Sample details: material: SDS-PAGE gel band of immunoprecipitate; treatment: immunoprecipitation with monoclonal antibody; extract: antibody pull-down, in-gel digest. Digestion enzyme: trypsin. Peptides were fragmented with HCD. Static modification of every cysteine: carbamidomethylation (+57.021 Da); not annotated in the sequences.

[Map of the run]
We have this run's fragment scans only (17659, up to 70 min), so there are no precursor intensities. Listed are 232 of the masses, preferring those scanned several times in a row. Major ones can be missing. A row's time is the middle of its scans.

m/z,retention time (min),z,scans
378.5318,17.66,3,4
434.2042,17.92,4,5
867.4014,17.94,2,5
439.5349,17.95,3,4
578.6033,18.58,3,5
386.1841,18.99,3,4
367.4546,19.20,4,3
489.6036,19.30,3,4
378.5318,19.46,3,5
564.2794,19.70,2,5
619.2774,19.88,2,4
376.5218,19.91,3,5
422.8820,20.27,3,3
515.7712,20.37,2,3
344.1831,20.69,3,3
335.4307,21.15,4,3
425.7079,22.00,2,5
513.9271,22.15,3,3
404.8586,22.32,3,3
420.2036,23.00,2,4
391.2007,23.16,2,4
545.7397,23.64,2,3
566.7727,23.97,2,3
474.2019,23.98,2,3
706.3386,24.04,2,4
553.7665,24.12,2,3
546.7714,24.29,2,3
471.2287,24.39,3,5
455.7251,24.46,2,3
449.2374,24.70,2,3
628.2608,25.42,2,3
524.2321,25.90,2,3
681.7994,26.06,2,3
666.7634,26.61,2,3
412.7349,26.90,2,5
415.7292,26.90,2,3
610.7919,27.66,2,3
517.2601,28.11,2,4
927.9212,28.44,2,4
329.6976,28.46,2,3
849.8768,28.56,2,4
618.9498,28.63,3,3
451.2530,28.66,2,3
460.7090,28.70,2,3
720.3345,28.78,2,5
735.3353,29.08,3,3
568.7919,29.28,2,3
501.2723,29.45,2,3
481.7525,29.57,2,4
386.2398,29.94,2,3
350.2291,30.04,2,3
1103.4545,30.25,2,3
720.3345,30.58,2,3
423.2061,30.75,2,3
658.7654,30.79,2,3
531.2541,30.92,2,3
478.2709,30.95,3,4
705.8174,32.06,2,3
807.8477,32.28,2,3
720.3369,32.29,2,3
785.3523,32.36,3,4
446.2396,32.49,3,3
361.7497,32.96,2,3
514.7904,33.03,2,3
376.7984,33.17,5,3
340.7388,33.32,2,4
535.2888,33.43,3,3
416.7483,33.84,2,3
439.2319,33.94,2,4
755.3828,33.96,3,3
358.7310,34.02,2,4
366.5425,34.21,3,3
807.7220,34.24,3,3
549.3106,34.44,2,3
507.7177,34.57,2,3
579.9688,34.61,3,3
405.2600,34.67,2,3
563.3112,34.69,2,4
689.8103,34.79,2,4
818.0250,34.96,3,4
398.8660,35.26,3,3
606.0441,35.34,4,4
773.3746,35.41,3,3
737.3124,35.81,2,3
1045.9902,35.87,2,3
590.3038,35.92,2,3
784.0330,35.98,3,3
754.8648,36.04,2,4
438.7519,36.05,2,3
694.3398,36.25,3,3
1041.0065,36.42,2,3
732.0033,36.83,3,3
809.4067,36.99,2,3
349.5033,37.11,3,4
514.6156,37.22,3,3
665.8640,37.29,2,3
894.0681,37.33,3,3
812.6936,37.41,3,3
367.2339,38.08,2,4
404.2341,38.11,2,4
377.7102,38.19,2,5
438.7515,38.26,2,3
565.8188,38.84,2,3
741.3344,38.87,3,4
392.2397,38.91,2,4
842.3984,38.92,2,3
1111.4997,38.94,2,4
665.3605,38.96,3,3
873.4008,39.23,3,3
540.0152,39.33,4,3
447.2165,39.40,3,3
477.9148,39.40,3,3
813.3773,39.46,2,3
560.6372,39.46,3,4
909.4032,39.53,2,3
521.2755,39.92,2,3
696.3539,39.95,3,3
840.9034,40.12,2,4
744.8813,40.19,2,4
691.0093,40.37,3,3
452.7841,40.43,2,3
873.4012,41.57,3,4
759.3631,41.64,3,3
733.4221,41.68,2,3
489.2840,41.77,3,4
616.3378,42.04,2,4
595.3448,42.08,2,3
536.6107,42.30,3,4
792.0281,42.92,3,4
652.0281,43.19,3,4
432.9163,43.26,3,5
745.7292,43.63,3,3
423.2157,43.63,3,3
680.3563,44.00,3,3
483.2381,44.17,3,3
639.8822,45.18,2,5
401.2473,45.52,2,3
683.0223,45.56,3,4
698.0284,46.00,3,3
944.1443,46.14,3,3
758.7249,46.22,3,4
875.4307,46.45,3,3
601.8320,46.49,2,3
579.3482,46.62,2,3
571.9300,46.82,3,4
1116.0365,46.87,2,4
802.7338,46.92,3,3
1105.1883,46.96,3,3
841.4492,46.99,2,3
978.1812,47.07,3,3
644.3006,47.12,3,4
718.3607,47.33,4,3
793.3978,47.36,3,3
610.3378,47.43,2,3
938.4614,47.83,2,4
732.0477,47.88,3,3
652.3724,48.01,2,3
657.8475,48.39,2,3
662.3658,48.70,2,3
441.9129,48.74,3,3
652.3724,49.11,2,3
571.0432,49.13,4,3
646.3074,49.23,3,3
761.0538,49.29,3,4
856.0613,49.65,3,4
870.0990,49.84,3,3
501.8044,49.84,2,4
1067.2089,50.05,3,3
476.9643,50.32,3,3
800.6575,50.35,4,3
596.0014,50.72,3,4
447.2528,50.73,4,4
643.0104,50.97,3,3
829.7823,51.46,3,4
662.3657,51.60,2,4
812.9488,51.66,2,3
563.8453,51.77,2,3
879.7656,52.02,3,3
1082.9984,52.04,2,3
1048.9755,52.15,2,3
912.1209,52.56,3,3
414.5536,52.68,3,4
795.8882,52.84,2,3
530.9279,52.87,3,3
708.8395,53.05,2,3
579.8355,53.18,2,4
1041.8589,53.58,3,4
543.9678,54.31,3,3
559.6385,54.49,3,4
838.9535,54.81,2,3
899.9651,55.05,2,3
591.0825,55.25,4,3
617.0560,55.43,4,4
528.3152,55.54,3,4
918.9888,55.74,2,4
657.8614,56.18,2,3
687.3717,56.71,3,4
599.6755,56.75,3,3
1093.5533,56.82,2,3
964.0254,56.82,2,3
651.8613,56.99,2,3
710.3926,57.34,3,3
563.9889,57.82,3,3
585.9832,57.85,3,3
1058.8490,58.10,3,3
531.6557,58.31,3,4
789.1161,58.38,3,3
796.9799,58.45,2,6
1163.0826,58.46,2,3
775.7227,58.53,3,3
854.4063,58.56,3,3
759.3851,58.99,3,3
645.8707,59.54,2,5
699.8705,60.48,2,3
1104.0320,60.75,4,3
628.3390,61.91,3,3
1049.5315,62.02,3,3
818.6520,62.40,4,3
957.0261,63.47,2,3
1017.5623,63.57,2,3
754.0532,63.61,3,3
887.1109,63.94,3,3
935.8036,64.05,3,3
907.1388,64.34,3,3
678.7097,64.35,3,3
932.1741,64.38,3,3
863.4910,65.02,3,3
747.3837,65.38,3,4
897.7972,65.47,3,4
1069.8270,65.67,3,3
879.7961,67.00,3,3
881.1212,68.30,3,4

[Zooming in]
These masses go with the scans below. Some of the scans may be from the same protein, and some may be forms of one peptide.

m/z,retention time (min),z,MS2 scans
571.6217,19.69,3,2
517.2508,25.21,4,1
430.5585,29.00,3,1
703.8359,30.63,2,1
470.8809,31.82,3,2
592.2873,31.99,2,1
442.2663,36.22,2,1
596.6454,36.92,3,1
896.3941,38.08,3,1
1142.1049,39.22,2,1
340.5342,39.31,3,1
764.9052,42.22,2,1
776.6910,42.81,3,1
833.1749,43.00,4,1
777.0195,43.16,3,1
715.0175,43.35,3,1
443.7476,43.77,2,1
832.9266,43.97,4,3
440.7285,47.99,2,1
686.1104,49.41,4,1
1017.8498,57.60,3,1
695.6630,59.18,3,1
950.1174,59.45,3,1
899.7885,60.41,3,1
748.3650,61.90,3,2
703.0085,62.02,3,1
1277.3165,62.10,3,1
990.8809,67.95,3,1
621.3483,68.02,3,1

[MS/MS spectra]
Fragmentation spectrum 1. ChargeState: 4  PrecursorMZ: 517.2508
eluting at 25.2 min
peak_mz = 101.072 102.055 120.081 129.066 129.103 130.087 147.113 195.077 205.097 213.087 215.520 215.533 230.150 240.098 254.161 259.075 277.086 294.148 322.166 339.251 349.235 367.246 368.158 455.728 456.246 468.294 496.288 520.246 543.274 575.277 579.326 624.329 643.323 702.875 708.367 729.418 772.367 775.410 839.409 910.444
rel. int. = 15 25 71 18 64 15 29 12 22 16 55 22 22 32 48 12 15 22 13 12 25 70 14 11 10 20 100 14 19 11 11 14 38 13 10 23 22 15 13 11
First choice: RPLEM[Oxidation]EQQQAYRPEM[Oxidation]K (99%)
Ion assignments: 147.113 y1+, 294.148 y2+, 520.246 y4+, 839.409 y6+, 910.444 y7+, 455.728 y7++, 254.161 b2+, 367.246 b3+, 496.288 b4+, 643.323 b5+, 322.166 b5++, 772.367 b6+, 129.103 y1-H2O+, 130.087 y1-NH3+, 230.150 y2-CH4SO+, 456.246 y4-CH4SO+, 775.410 y6-CH4SO+, 575.277 y9-NH3++, 349.235 b3-H2O+, 579.326 b5-CH4SO+, 708.367 b6-CH4SO+, 339.251 a3+, 468.294 a4+, 259.075 internal EM[Oxidation]-H2O, 277.086 internal EM[Oxidation], 101.072 Imm-Q, 102.055 Imm-E

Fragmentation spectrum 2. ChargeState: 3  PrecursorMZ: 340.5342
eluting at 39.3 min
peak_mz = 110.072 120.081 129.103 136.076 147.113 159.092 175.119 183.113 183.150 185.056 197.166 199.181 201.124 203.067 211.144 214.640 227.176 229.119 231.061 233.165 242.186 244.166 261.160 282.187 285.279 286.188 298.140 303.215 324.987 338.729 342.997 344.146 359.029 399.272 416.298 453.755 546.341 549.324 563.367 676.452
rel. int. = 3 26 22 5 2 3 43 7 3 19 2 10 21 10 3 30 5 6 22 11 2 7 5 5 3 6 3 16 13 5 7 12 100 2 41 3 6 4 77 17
First choice: LDDLFLKR (99%)
Ion assignments: 175.119 y1+, 303.215 y2+, 416.298 y3+, 563.367 y4+, 282.187 y4++, 676.452 y5+, 338.729 y5++, 453.755 y7++, 229.119 b2+, 344.146 b3+, 286.188 y2-NH3+, 399.272 y3-NH3+, 546.341 y4-NH3+, 201.124 a2+, 203.067 internal DD-CO, 231.061 internal DD, 233.165 internal LF-CO, 242.186 internal LK, 261.160 internal LF, 120.081 Imm-F

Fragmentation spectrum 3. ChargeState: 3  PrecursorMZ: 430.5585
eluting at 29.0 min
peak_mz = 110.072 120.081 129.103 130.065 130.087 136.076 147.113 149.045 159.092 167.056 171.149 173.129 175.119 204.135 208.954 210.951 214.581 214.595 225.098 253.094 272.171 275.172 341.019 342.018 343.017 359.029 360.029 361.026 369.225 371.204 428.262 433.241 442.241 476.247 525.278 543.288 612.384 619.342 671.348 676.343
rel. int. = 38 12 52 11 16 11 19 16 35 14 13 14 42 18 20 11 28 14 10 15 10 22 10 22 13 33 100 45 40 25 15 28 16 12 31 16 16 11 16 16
First choice: RVDATAGWSAAGK (99%)
Ion assignments: 147.113 y1+, 204.135 y2+, 275.172 y3+, 433.241 y5+, 676.343 y7+, 371.204 b3+, 442.241 b4+, 543.288 b5+, 671.348 b7+, 129.103 y1-H2O+, 130.087 y1-NH3+, 525.278 b5-H2O+, 159.092 Imm-W

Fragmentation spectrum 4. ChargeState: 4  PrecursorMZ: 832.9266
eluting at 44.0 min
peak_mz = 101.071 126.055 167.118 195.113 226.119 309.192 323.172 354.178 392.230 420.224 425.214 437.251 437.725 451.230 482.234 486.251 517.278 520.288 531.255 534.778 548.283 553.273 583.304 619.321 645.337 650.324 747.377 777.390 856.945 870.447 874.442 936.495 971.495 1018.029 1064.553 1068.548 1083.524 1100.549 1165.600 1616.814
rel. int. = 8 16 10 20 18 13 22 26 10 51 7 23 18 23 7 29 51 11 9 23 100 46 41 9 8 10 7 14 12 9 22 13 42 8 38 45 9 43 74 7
First choice: APQQQPPPQQPPPPQPPPQQPPPPPSYSPAR (90%)
Ion assignments: 777.390 y7+, 874.442 y8+, 437.725 y8++, 971.495 y9+, 486.251 y9++, 1068.548 y10+, 534.778 y10++, 1165.600 y11+, 583.304 y11++, 856.945 y16++, 1018.029 y19++, 425.214 b4+, 553.273 b5+, 650.324 b6+, 747.377 b7+, 1100.549 b10+, 1616.814 b15+, 1083.524 b10-NH3+, 167.118 internal PP-CO, 195.113 internal PP, 226.119 internal PQ, 323.172 internal QPP, 354.178 internal PQQ, 420.224 internal QPPP, 451.230 internal QQPP, 482.234 internal PQQQ, 517.278 internal PPPPQ, 548.283 internal PPPQQ, 645.337 internal PPPQQP, 101.071 Imm-Q

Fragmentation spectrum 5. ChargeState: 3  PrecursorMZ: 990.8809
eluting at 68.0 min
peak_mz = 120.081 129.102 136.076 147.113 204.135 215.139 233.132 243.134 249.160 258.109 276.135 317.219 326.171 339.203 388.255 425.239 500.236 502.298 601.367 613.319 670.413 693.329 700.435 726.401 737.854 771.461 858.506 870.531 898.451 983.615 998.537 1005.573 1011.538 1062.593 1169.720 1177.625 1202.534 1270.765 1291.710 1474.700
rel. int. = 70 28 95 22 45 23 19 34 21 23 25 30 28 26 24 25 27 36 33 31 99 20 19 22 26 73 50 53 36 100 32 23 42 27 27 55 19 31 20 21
First choice: VTPLQQM[Oxidation]LASCTGAILTSVIVTPLDVVK (90%)
Ion assignments: 147.113 y1+, 670.413 y6+, 771.461 y7+, 870.531 y8+, 983.615 y9+, 1169.720 y11+, 1270.765 y12+, 998.537 b9+, 1474.700 b14+, 129.102 y1-H2O+, 326.171 internal PLD, 339.203 internal PLQ, 425.239 internal PLDV

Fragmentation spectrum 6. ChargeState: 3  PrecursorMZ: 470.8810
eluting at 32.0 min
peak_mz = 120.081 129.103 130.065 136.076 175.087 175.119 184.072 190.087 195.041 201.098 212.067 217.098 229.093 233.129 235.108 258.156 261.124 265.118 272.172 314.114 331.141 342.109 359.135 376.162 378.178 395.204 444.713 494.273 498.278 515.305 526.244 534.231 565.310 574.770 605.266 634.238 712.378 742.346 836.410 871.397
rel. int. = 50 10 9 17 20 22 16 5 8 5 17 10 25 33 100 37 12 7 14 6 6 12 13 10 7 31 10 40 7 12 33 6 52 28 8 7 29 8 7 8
First choice: DFPYEEDSRPR (99%)
Ion assignments: 175.119 y1+, 272.172 y2+, 515.305 y4+, 258.156 y4++, 444.713 y7++, 526.244 y8++, 574.770 y9++, 498.278 y4-NH3+, 742.346 y6-NH3+, 871.397 y7-NH3+, 235.108 a2+, 233.129 internal PY-CO, 261.124 internal PY, 634.238 internal PYEED, 120.081 Imm-F, 136.076 Imm-Y

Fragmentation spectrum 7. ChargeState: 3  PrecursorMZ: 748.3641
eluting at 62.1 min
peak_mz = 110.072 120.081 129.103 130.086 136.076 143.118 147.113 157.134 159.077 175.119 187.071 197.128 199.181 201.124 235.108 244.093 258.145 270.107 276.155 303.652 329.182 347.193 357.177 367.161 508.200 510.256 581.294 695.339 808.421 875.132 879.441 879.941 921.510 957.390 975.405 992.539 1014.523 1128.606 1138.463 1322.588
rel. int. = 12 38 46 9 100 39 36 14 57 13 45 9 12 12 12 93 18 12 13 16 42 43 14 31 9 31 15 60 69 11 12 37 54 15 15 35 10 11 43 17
First choice: DAGIEPGPDTYLALLNAYAEK with a sodium ion in place of a proton (+21.982 Da) (unlocalised) (90%)
Ion assignments: 147.113 y1+, 276.155 y2+, 347.193 y3+, 510.256 y4+, 581.294 y5+, 695.339 y6+, 808.421 y7+, 921.510 y8+, 992.539 y9+, 879.441 y16++, 187.071 b2+, 244.093 b3+, 357.177 b4+, 975.405 b10+, 1138.463 b11+, 1322.588 b13+, 129.103 y1-H2O+, 130.086 y1-NH3+, 258.145 y2-H2O+, 329.182 y3-H2O+, 957.390 b10-H2O+, 159.077 a2+, 235.108 internal AY, 136.076 Imm-Y

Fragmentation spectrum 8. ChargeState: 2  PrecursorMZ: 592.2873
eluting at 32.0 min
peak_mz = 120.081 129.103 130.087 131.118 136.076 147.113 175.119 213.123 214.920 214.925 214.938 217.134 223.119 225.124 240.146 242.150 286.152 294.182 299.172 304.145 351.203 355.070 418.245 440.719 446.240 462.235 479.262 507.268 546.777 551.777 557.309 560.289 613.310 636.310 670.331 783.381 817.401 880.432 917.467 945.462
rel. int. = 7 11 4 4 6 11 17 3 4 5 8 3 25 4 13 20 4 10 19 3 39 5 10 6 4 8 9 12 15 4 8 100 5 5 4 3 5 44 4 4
First choice: M[Oxidation]RPFEGFQR (99%)
Ion assignments: 175.119 y1+, 507.268 y4+, 636.310 y5+, 783.381 y6+, 880.432 y7+, 440.719 y7++, 304.145 b2+, 286.152 y2-NH3+, 240.146 b2-CH4SO+, 613.310 b5-CH4SO+, 670.331 b6-CH4SO+, 817.401 b7-CH4SO+, 945.462 b8-CH4SO+, 560.289 parent-CH4SO++, 120.081 Imm-F

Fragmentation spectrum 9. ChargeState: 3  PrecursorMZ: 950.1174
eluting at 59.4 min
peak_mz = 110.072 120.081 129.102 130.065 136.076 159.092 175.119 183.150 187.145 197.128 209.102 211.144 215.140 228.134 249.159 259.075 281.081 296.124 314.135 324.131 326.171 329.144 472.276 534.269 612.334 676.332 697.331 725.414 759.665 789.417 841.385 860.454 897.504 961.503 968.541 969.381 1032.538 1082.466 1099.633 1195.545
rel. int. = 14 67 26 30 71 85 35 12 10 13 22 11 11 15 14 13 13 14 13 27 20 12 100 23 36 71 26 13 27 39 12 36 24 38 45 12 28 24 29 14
First choice: AHDPLYGSWQGGVDWFATAIGM[Oxidation]PVEK (90%)
Ion assignments: 472.276 y4+, 676.332 y6+, 789.417 y7+, 860.454 y8+, 961.503 y9+, 1032.538 y10+, 209.102 b2+, 324.131 b3+, 534.269 b5+, 697.331 b6+, 841.385 b8+, 129.102 y1-H2O+, 612.334 y6-CH4SO+, 725.414 y7-CH4SO+, 897.504 y9-CH4SO+, 968.541 y10-CH4SO+, 183.150 internal PL-CO, 197.128 internal PV, 211.144 internal PL, 326.171 internal DPL, 329.144 internal GGVD, 110.072 Imm-H, 120.081 Imm-F, 136.076 Imm-Y, 159.092 Imm-W

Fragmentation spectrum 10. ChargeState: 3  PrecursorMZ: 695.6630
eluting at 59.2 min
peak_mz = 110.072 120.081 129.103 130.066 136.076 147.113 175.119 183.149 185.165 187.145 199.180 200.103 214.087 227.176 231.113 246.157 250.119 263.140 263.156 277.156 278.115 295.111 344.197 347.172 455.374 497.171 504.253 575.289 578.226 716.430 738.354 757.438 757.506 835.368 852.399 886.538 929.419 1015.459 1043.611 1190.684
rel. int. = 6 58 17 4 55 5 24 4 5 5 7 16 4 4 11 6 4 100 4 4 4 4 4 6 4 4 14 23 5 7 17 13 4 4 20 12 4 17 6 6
First choice: FM[Oxidation]DSVIFTLYNYASNQR (99%)
Ion assignments: 175.119 y1+, 504.253 y4+, 575.289 y5+, 738.354 y6+, 852.399 y7+, 1015.459 y8+, 295.111 b2+, 497.171 b4+, 835.368 y7-NH3+, 231.113 b2-CH4SO+, 578.226 b5-H2O+, 250.119 internal YN-CO, 277.156 internal LY, 278.115 internal YN, 120.081 Imm-F, 136.076 Imm-Y

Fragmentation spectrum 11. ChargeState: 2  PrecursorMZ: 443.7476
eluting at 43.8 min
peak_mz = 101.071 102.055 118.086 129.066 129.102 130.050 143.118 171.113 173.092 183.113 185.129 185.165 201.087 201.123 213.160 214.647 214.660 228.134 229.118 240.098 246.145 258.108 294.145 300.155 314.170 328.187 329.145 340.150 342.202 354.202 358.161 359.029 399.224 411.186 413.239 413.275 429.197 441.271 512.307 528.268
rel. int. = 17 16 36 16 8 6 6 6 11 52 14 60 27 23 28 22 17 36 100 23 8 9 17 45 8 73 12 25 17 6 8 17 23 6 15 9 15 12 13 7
First choice: VLDLAEQV (99%)
Ion assignments: 118.086 y1+, 246.145 y2+, 213.160 b2+, 328.187 b3+, 441.271 b4+, 512.307 b5+, 228.134 y2-H2O+, 229.118 y2-NH3+, 358.161 y3-NH3+, 429.197 y4-NH3+, 185.165 a2+, 413.275 a4+, 173.092 internal AE-CO, 185.129 internal LA, 201.087 internal AE, 240.098 internal EQ-H2O, 258.108 internal EQ, 300.155 internal DLA, 314.170 internal LAE, 329.145 internal AEQ, 342.202 internal LDL, 413.239 internal LDLA, 101.071 Imm-Q, 102.055 Imm-E

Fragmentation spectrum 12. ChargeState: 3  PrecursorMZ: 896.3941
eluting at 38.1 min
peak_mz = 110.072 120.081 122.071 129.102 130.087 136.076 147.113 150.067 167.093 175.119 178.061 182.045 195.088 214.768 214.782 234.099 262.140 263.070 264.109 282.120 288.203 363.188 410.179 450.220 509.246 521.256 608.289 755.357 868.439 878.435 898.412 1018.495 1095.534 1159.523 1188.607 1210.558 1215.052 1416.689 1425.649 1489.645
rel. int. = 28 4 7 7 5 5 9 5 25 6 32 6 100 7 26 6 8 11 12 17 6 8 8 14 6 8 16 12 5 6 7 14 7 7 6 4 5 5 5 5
First choice: GHSGAVM[Oxidation]ELHYNTDGSM[Oxidation]LFSASTDK (99%)
Ion assignments: 147.113 y1+, 262.140 y2+, 363.188 y3+, 450.220 y4+, 521.256 y5+, 608.289 y6+, 755.357 y7+, 868.439 y8+, 1159.523 y11+, 1489.645 y14+, 195.088 b2+, 282.120 b3+, 410.179 b5+, 509.246 b6+, 898.412 b9+, 129.102 y1-H2O+, 130.087 y1-NH3+, 1095.534 y11-CH4SO+, 1210.558 y12-CH4SO+, 1425.649 y14-CH4SO+, 264.109 b3-H2O+, 167.093 a2+, 110.072 Imm-H, 120.081 Imm-F, 136.076 Imm-Y

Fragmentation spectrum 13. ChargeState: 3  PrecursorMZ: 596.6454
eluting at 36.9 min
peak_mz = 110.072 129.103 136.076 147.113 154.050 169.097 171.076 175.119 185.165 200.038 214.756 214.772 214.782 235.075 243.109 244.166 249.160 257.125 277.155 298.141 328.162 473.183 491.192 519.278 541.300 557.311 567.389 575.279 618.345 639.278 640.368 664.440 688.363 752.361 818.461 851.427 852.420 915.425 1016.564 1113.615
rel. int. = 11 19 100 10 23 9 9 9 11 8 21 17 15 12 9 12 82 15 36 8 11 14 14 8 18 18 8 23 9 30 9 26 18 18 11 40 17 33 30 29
First choice: SM[Oxidation]GGAAIAPPTSLVEKDK (90%)
Ion assignments: 147.113 y1+, 519.278 y4+, 618.345 y5+, 818.461 y7+, 1016.564 y9+, 1113.615 y10+, 557.311 y10++, 235.075 b2+, 491.192 b6+, 129.103 y1-H2O+, 640.368 y12-H2O++, 171.076 b2-CH4SO+, 473.183 b6-H2O+

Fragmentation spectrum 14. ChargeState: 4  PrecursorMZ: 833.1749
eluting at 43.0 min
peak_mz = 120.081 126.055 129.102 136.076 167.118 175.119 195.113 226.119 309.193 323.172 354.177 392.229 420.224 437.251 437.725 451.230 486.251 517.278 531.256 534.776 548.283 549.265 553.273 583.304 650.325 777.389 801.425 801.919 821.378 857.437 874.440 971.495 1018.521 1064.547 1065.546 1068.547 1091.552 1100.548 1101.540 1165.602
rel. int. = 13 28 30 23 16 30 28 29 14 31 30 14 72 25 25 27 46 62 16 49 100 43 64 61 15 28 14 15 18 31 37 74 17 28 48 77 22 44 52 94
First choice: APQQQPPPQQPPPPQPPPQ[Deamidated]QPPPPPSYSPAR (30%) or APQQQPPPQQPPPPQPPPQQ[Deamidated]PPPPPSYSPAR (30%) or APQQQPPPQQPPPPQPPPQQPPPPPSYSPAR with an M+1 precursor (15%)
Ion assignments under the best match: 175.119 y1+, 777.389 y7+, 874.440 y8+, 437.725 y8++, 971.495 y9+, 486.251 y9++, 1068.547 y10+, 534.776 y10++, 1165.602 y11+, 583.304 y11++, 857.437 y16++, 1018.521 y19++, 553.273 b5+, 650.325 b6+, 1100.548 b10+, 167.118 internal PP-CO, 195.113 internal PP, 226.119 internal PQ, 323.172 internal QPP, 354.177 internal PQQ, 420.224 internal QPPP, 451.230 internal QQPP, 517.278 internal PPPPQ, 548.283 internal PPPQQ, 549.265 internal PPPQ[Deamidated]Q, 136.076 Imm-Y

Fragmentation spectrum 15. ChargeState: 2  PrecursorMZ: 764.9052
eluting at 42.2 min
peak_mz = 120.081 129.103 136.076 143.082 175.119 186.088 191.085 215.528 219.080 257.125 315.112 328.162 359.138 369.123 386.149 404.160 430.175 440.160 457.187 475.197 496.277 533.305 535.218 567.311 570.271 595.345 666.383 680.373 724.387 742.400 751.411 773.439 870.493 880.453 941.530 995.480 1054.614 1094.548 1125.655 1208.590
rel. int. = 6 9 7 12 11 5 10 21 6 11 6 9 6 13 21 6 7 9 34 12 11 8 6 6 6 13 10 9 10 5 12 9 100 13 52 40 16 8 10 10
First choice: SMGGAAIAPPTSLVEK (90%)
Ion assignments: 773.439 y7+, 870.493 y8+, 941.530 y9+, 1054.614 y10+, 1125.655 y11+, 219.080 b2+, 404.160 b5+, 475.197 b6+, 129.103 y1-H2O+, 315.112 b4-H2O+, 386.149 b5-H2O+, 457.187 b6-H2O+, 570.271 b7-H2O+, 191.085 a2+, 143.082 internal AA, 186.088 internal GGA, 257.125 internal GGAA, 496.277 internal PPTSL, 595.345 internal PPTSLV
Likely co-fragmented peptide: SSM[Oxidation]NVDEAFSSLAR, 2+, precursor 765.35. Ions: 175.119 y1+, 533.305 y5+, 535.218 b5+, 680.373 y6+, 751.411 y7+, 880.453 y8+, 995.480 y9+, 1094.548 y10+, 1208.590 y11+

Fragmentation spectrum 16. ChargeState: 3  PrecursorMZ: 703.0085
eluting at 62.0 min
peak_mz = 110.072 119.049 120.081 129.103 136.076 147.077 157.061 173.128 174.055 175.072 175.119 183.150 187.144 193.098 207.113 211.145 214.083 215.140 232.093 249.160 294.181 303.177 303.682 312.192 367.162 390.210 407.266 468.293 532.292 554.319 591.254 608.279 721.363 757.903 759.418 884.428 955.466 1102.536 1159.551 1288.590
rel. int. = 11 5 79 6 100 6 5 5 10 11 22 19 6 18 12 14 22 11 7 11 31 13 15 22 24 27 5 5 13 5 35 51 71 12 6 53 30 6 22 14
First choice: SSGYPLTIEGFAYLW[Dioxidation]SGAR (90%)
Ion assignments: 175.119 y1+, 303.177 y3+, 390.210 y4+, 608.279 y5+, 721.363 y6+, 884.428 y7+, 955.466 y8+, 1102.536 y9+, 1159.551 y10+, 1288.590 y11+, 175.072 b2+, 232.093 b3+, 591.254 y5-NH3+, 157.061 b2-H2O+, 214.083 b3-H2O+, 147.077 a2+, 183.150 internal PL-CO, 187.144 internal LT-CO, 211.145 internal PL, 215.140 internal LT, 294.181 internal PLT-H2O, 312.192 internal PLT, 554.319 internal PLTIE, 120.081 Imm-F, 136.076 Imm-Y

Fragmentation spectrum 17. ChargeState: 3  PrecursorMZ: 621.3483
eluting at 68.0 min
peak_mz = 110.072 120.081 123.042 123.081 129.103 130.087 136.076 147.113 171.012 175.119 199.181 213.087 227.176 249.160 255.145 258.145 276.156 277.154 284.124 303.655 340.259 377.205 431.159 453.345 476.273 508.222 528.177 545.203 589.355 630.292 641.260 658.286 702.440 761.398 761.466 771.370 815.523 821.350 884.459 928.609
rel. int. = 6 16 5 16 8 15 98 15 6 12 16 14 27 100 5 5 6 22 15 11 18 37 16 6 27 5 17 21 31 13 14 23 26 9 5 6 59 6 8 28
First choice: YIPDAM[Oxidation]NLILLLVTEK (99%)
Ion assignments: 147.113 y1+, 276.156 y2+, 377.205 y3+, 476.273 y4+, 589.355 y5+, 702.440 y6+, 815.523 y7+, 928.609 y8+, 277.154 b2+, 821.350 b7+, 129.103 y1-H2O+, 130.087 y1-NH3+, 258.145 y2-H2O+, 249.160 a2+, 199.181 internal LI-CO, 213.087 internal PD, 227.176 internal LI, 284.124 internal PDA, 340.259 internal LIL, 431.159 internal PDAM[Oxidation], 453.345 internal LILL, 545.203 internal PDAM[Oxidation]N, 658.286 internal PDAM[Oxidation]NL, 136.076 Imm-Y

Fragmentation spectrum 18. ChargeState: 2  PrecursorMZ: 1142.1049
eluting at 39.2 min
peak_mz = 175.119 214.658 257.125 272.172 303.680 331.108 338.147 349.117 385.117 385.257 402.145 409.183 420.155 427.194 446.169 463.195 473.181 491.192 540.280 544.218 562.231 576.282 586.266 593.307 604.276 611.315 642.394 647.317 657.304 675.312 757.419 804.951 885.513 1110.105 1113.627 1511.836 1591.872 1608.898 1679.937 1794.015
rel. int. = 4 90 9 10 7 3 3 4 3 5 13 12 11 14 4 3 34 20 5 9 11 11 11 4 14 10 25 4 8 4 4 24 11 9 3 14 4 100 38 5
Against scan 13, this peptide measures about 495.28 Da heavier. Shared peaks include that scan's b6+. Shifted by that mass, divided by the ion's charge: scan 13's y1+ to 642.394 (y5+ here), y5+ to 1113.627 (y9+ here), y9+ to 1511.836 (y13+ here), y10+ to 1608.898 (y14+ here), y10++ to 804.951 (y14++ here).
First choice: SM[Oxidation]GGAAIAPPTSLVEKDKELPR (99%)
Ion assignments: 175.119 y1+, 272.172 y2+, 385.257 y3+, 642.394 y5+, 757.419 y6+, 885.513 y7+, 1113.627 y9+, 1511.836 y13+, 1608.898 y14+, 804.951 y14++, 1679.937 y15+, 349.117 b4+, 420.155 b5+, 491.192 b6+, 604.276 b7+, 675.312 b8+, 1591.872 y14-NH3+, 331.108 b4-H2O+, 402.145 b5-H2O+, 427.194 b6-CH4SO+, 473.181 b6-H2O+, 540.280 b7-CH4SO+, 586.266 b7-H2O+, 611.315 b8-CH4SO+, 657.304 b8-H2O+, 463.195 a6+, 576.282 a7+, 647.317 a8+, 1110.105 parent-CH4SO++, 257.125 internal GGAA

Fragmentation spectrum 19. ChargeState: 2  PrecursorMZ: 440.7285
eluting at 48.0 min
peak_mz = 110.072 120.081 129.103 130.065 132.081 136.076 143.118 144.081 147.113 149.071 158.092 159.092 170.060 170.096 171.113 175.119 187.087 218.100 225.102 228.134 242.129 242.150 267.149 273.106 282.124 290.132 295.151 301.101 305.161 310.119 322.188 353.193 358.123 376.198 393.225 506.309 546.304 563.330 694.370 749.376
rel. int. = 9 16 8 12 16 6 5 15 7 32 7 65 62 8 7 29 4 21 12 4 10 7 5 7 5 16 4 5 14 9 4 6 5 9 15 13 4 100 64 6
First choice: WMGIAFR (99%)
Ion assignments: 175.119 y1+, 322.188 y2+, 393.225 y3+, 506.309 y4+, 563.330 y5+, 694.370 y6+, 158.092 y1-NH3+, 305.161 y2-NH3+, 376.198 y3-NH3+, 546.304 y5-NH3+, 290.132 a2+, 143.118 internal GI-CO, 171.113 internal GI, 242.150 internal GIA, 120.081 Imm-F, 159.092 Imm-W

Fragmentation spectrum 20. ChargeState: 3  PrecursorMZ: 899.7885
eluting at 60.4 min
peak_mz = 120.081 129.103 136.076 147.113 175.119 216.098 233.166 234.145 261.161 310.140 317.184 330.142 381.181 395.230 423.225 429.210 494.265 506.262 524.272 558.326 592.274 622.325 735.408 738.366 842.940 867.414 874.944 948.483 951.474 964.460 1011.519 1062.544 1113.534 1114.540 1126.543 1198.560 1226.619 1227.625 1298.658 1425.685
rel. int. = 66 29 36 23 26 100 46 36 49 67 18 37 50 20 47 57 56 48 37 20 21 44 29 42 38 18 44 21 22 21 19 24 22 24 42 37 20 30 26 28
First choice: no peptide assigned
Seems to contain ions of: NTNVYVSGLPPDITVDEFIQLM[Oxidation]SK, 3+, precursor 899.46. Ions: 147.113 y1+, 216.098 b2+, 234.145 y2+, 330.142 b3+, 381.181 y3+, 429.210 b4+, 494.265 y4+, 592.274 b5+, 622.325 y5+, 735.408 y6+, 948.483 b9+, 1011.519 y8+, 1126.543 y9+

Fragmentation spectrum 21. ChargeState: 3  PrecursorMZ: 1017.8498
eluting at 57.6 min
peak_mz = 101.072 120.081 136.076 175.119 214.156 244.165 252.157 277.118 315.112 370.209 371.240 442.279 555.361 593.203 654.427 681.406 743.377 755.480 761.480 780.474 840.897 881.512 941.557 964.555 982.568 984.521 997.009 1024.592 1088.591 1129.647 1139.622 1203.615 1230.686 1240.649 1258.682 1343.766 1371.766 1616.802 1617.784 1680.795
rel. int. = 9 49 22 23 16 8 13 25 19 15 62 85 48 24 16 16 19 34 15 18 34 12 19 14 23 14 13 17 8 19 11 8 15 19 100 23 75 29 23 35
First choice: SIRPQVVTTFELPGCYDM[Oxidation]WTVIAPVR (99%)
Ion assignments: 175.119 y1+, 371.240 y3+, 442.279 y4+, 555.361 y5+, 654.427 y6+, 755.480 y7+, 941.557 y8+, 1088.591 y9+, 1203.615 y10+, 1680.795 y14+, 840.897 y14++, 681.406 b6+, 780.474 b7+, 881.512 b8+, 982.568 b9+, 1129.647 b10+, 1258.682 b11+, 1371.766 b12+, 1024.592 y9-CH4SO+, 1139.622 y10-CH4SO+, 964.555 b9-H2O+, 1230.686 a11+, 1343.766 a12+, 277.118 internal FE, 315.112 internal PGC, 593.203 internal PGCYD, 101.072 Imm-Q, 120.081 Imm-F, 136.076 Imm-Y

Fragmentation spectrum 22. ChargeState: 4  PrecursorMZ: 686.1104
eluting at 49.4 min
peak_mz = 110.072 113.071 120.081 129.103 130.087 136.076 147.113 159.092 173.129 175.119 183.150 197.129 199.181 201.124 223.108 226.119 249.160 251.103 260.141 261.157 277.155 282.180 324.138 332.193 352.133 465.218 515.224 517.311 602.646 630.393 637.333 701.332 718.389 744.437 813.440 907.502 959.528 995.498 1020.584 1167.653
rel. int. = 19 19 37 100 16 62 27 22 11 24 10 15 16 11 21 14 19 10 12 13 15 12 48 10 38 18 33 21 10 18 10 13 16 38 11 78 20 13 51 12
First choice: LKEVQM[Oxidation]HSFPLQFTLHCALLANK (60%)
Ion assignments: 147.113 y1+, 261.157 y2+, 332.193 y3+, 813.440 y14++, 129.103 y1-H2O+, 130.087 y1-NH3+, 110.072 Imm-H, 120.081 Imm-F

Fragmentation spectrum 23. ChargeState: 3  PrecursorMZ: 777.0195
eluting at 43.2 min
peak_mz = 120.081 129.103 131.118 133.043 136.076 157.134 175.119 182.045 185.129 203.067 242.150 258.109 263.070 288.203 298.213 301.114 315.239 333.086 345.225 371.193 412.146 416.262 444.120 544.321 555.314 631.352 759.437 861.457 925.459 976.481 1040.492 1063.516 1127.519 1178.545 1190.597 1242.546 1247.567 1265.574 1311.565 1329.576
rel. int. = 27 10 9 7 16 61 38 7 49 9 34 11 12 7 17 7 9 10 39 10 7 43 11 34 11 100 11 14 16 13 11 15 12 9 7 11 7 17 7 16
First choice: AILQEN[Deamidated]GCLSDSDM[Oxidation]FSQAGLR (95%)
Ion assignments: 175.119 y1+, 288.203 y2+, 345.225 y3+, 416.262 y4+, 544.321 y5+, 631.352 y6+, 925.459 y8+, 1040.492 y9+, 1127.519 y10+, 1242.546 y11+, 1329.576 y12+, 185.129 b2+, 298.213 b3+, 555.314 b5+, 861.457 y8-CH4SO+, 976.481 y9-CH4SO+, 1063.516 y10-CH4SO+, 1178.545 y11-CH4SO+, 1265.574 y12-CH4SO+, 1311.565 y12-H2O+, 157.134 a2+, 203.067 internal SD, 242.150 internal LQ, 258.109 internal QE, 263.070 internal DM[Oxidation], 333.086 internal N[Deamidated]GC, 371.193 internal LQE, 120.081 Imm-F, 133.043 Imm-C(cam)

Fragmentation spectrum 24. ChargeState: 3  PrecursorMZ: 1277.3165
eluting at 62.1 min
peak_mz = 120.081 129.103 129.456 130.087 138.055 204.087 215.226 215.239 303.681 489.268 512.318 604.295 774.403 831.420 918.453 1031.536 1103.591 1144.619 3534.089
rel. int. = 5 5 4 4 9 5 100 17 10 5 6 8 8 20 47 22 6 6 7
First choice: KAAIQTFQNTYQVLAVTFNDTSDQIISGGIDNDIK with an M+1 precursor (90%)
Ion assignments: 489.268 y4+, 604.295 y5+, 774.403 y7+, 831.420 y8+, 918.453 y9+, 1031.536 y10+, 1144.619 y11+, 512.318 b5+, 1103.591 b10+, 129.103 y1-H2O+, 130.087 y1-NH3+, 120.081 Imm-F

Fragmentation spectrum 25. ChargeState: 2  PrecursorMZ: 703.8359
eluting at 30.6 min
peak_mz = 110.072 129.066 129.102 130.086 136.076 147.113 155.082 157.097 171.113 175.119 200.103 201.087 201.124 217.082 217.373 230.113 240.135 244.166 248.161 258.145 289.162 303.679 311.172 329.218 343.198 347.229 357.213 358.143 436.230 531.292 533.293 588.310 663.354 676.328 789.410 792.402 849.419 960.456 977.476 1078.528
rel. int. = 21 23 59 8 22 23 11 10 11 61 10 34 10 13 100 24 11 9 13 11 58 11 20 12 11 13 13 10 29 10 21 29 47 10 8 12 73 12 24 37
First choice: GAAETQGEGAVGGFR (99%)
Ion assignments: 175.119 y1+, 436.230 y4+, 663.354 y7+, 792.402 y8+, 849.419 y9+, 977.476 y10+, 1078.528 y11+, 129.066 b2+, 200.103 b3+, 960.456 y10-NH3+

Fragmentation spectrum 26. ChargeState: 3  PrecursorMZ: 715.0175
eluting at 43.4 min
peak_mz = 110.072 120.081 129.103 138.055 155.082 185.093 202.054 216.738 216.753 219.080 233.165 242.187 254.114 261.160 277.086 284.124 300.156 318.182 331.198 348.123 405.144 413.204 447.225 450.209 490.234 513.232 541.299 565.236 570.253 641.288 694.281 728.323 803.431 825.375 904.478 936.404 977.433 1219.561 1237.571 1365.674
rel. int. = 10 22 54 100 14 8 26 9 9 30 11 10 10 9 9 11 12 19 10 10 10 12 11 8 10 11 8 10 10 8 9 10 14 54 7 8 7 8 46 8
First choice: AM[Oxidation]EGIFIKPSVEPSAGHDEL (99%)
Ion assignments: 513.232 y4+, 570.253 y5+, 641.288 y6+, 728.323 y7+, 825.375 y8+, 1237.571 y12+, 1365.674 y13+, 219.080 b2+, 348.123 b3+, 405.144 b4+, 936.404 y9-H2O+, 1219.561 y12-H2O+, 155.082 b2-CH4SO+, 284.124 b3-CH4SO+, 300.156 internal EGI, 318.182 internal GIF, 413.204 internal PSVE, 447.225 internal EGIF, 450.209 internal PSAGH, 565.236 internal PSAGHD, 110.072 Imm-H, 120.081 Imm-F

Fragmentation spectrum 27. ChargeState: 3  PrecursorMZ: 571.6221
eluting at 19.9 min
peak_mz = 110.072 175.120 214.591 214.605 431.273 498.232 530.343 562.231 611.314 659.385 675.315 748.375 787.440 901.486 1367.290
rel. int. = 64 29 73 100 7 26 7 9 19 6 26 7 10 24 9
First choice: RM[Oxidation]EELHNQEVQKR (99%)
Ion assignments: 175.120 y1+, 431.273 y3+, 530.343 y4+, 659.385 y5+, 787.440 y6+, 901.486 y7+, 562.231 b4+, 675.315 b5+, 498.232 b4-CH4SO+, 611.314 b5-CH4SO+, 748.375 b6-CH4SO+, 110.072 Imm-H

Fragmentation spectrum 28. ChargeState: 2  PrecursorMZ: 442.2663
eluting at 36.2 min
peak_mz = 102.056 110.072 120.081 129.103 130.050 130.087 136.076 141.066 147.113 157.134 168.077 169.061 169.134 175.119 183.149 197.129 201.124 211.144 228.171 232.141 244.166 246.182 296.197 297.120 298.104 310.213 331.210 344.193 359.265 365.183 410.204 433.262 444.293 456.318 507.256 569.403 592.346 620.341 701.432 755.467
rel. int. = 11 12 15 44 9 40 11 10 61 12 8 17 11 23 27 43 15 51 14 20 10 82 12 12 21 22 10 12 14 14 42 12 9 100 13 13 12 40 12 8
First choice: QGELPLVK (99%)
Ion assignments: 147.113 y1+, 246.182 y2+, 359.265 y3+, 456.318 y4+, 569.403 y5+, 755.467 y7+, 129.103 y1-H2O+, 130.087 y1-NH3+, 228.171 y2-H2O+, 168.077 b2-H2O+, 169.061 b2-NH3+, 297.120 b3-H2O+, 298.104 b3-NH3+, 410.204 b4-H2O+, 507.256 b5-H2O+, 620.341 b6-H2O+, 433.262 parent-H2O++, 183.149 internal LP-CO, 211.144 internal LP, 310.213 internal PLV, 102.056 Imm-E

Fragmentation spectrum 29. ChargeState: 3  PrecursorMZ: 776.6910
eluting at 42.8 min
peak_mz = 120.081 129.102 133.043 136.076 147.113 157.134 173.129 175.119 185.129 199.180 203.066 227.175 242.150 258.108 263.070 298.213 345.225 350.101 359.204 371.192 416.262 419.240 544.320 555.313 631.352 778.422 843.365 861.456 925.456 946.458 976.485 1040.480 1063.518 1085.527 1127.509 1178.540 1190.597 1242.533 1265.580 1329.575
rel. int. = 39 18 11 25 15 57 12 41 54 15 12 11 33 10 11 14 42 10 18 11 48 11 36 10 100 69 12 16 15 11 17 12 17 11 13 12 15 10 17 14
Relative to scan 23, the neutral mass is about 0.99 Da lighter. Shared peaks include that scan's y4+, y5+, y6+, y8+, y9+, y10+, y11+ and y12+.
First choice: AILQENGCLSDSDM[Oxidation]FSQAGLR (99%)
Ion assignments: 175.119 y1+, 345.225 y3+, 416.262 y4+, 544.320 y5+, 631.352 y6+, 778.422 y7+, 925.456 y8+, 1040.480 y9+, 1127.509 y10+, 1242.533 y11+, 1329.575 y12+, 185.129 b2+, 298.213 b3+, 555.313 b5+, 861.456 y8-CH4SO+, 976.485 y9-CH4SO+, 1063.518 y10-CH4SO+, 1178.540 y11-CH4SO+, 1265.580 y12-CH4SO+, 157.134 a2+, 199.180 internal IL-CO, 203.066 internal SD, 227.175 internal IL, 242.150 internal LQ, 258.108 internal QE, 263.070 internal DM[Oxidation], 350.101 internal SDM[Oxidation], 371.192 internal LQE, 120.081 Imm-F, 133.043 Imm-C(cam)

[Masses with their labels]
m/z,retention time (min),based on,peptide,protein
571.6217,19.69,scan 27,RM[Oxidation]EELHNQEVQKR,NONO
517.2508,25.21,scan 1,RPLEM[Oxidation]EQQQAYRPEM[Oxidation]K,HNRNPUL1
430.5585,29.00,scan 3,RVDATAGWSAAGK,CPSF1
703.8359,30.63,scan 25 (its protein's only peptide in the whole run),GAAETQGEGAVGGFR,SPNS3 (rests on one peptide)
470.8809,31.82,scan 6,DFPYEEDSRPR,RBM17
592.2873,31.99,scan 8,M[Oxidation]RPFEGFQR,HNRNPUL1
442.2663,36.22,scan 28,QGELPLVK,CPSF1
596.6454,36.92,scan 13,SM[Oxidation]GGAAIAPPTSLVEKDK,RBM17
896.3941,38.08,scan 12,GHSGAVM[Oxidation]ELHYNTDGSM[Oxidation]LFSASTDK,SNRNP40
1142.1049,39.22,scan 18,SM[Oxidation]GGAAIAPPTSLVEKDKELPR,RBM17
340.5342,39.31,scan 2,LDDLFLKR,LRPPRC
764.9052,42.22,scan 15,SMGGAAIAPPTSLVEK,RBM17
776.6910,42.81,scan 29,AILQENGCLSDSDM[Oxidation]FSQAGLR,LRPPRC
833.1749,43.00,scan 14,APQQQPPPQQPPPPQPPPQ[Deamidated]QPPPPPSYSPAR (only a guess),"HNRNPUL1, if the peptide is right"
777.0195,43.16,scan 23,AILQEN[Deamidated]GCLSDSDM[Oxidation]FSQAGLR,LRPPRC
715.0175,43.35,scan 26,AM[Oxidation]EGIFIKPSVEPSAGHDEL,SDF2L1
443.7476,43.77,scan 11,VLDLAEQV,RBM17
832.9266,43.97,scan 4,APQQQPPPQQPPPPQPPPQQPPPPPSYSPAR,HNRNPUL1
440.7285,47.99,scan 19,WMGIAFR,HNRNPUL1
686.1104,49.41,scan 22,LKEVQM[Oxidation]HSFPLQFTLHCALLANK (uncertain),"LRPPRC, if the peptide is right"
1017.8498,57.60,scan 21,SIRPQVVTTFELPGCYDM[Oxidation]WTVIAPVR,CPSF1
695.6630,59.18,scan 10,FM[Oxidation]DSVIFTLYNYASNQR,IQGAP1
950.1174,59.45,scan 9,AHDPLYGSWQGGVDWFATAIGM[Oxidation]PVEK,MFSD10
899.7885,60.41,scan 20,no label,-
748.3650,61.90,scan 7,DAGIEPGPDTYLALLNAYAEK with a sodium ion in place of a proton (+21.982 Da); the site is not settled,LRPPRC
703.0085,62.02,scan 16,SSGYPLTIEGFAYLW[Dioxidation]SGAR,HNRNPUL1
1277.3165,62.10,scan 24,KAAIQTFQNTYQVLAVTFNDTSDQIISGGIDNDIK with an M+1 precursor,SNRNP40
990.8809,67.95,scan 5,VTPLQQM[Oxidation]LASCTGAILTSVIVTPLDVVK,SLC25A40
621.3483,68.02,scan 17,YIPDAM[Oxidation]NLILLLVTEK,LRPPRC

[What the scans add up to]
- Scans 1, 4, 8, 16 and 19: 5 peptides of Heterogeneous nuclear ribonucleoprotein U-like protein 1 (HNRNPUL1, Q9BUJ2, Homo sapiens). These scans cover residues 127-142, 229-247, 351-357, 518-526 and 691-721 of its 856 residues. Scan 14 may belong here too.
- Scans 2, 7, 17, 23 and 29: 4 peptides of Leucine-rich PPR motif-containing protein, mitochondrial (LRPPRC, P42704, Homo sapiens). These scans cover residues 260-280, 334-349, 493-513 and 1351-1358 of its 1394 residues. Scan 22 may belong here too.
- Scans 3, 21 and 28: 3 peptides of Cleavage and polyadenylation specificity factor subunit 1 (CPSF1, Q10570, Homo sapiens). These scans cover residues 423-435, 518-543 and 840-847 of its 1443 residues.
- Scans 6, 11, 13, 15 and 18: 5 peptides of Splicing factor 45 (RBM17, Q96I25, Homo sapiens). These scans cover residues 169-201 and 394-401 of its 401 residues.
- Scans 12 and 24: 2 peptides of U5 small nuclear ribonucleoprotein 40 kDa protein (SNRNP40, Q96DI7, Homo sapiens). These scans cover residues 107-131 and 184-218 of its 357 residues.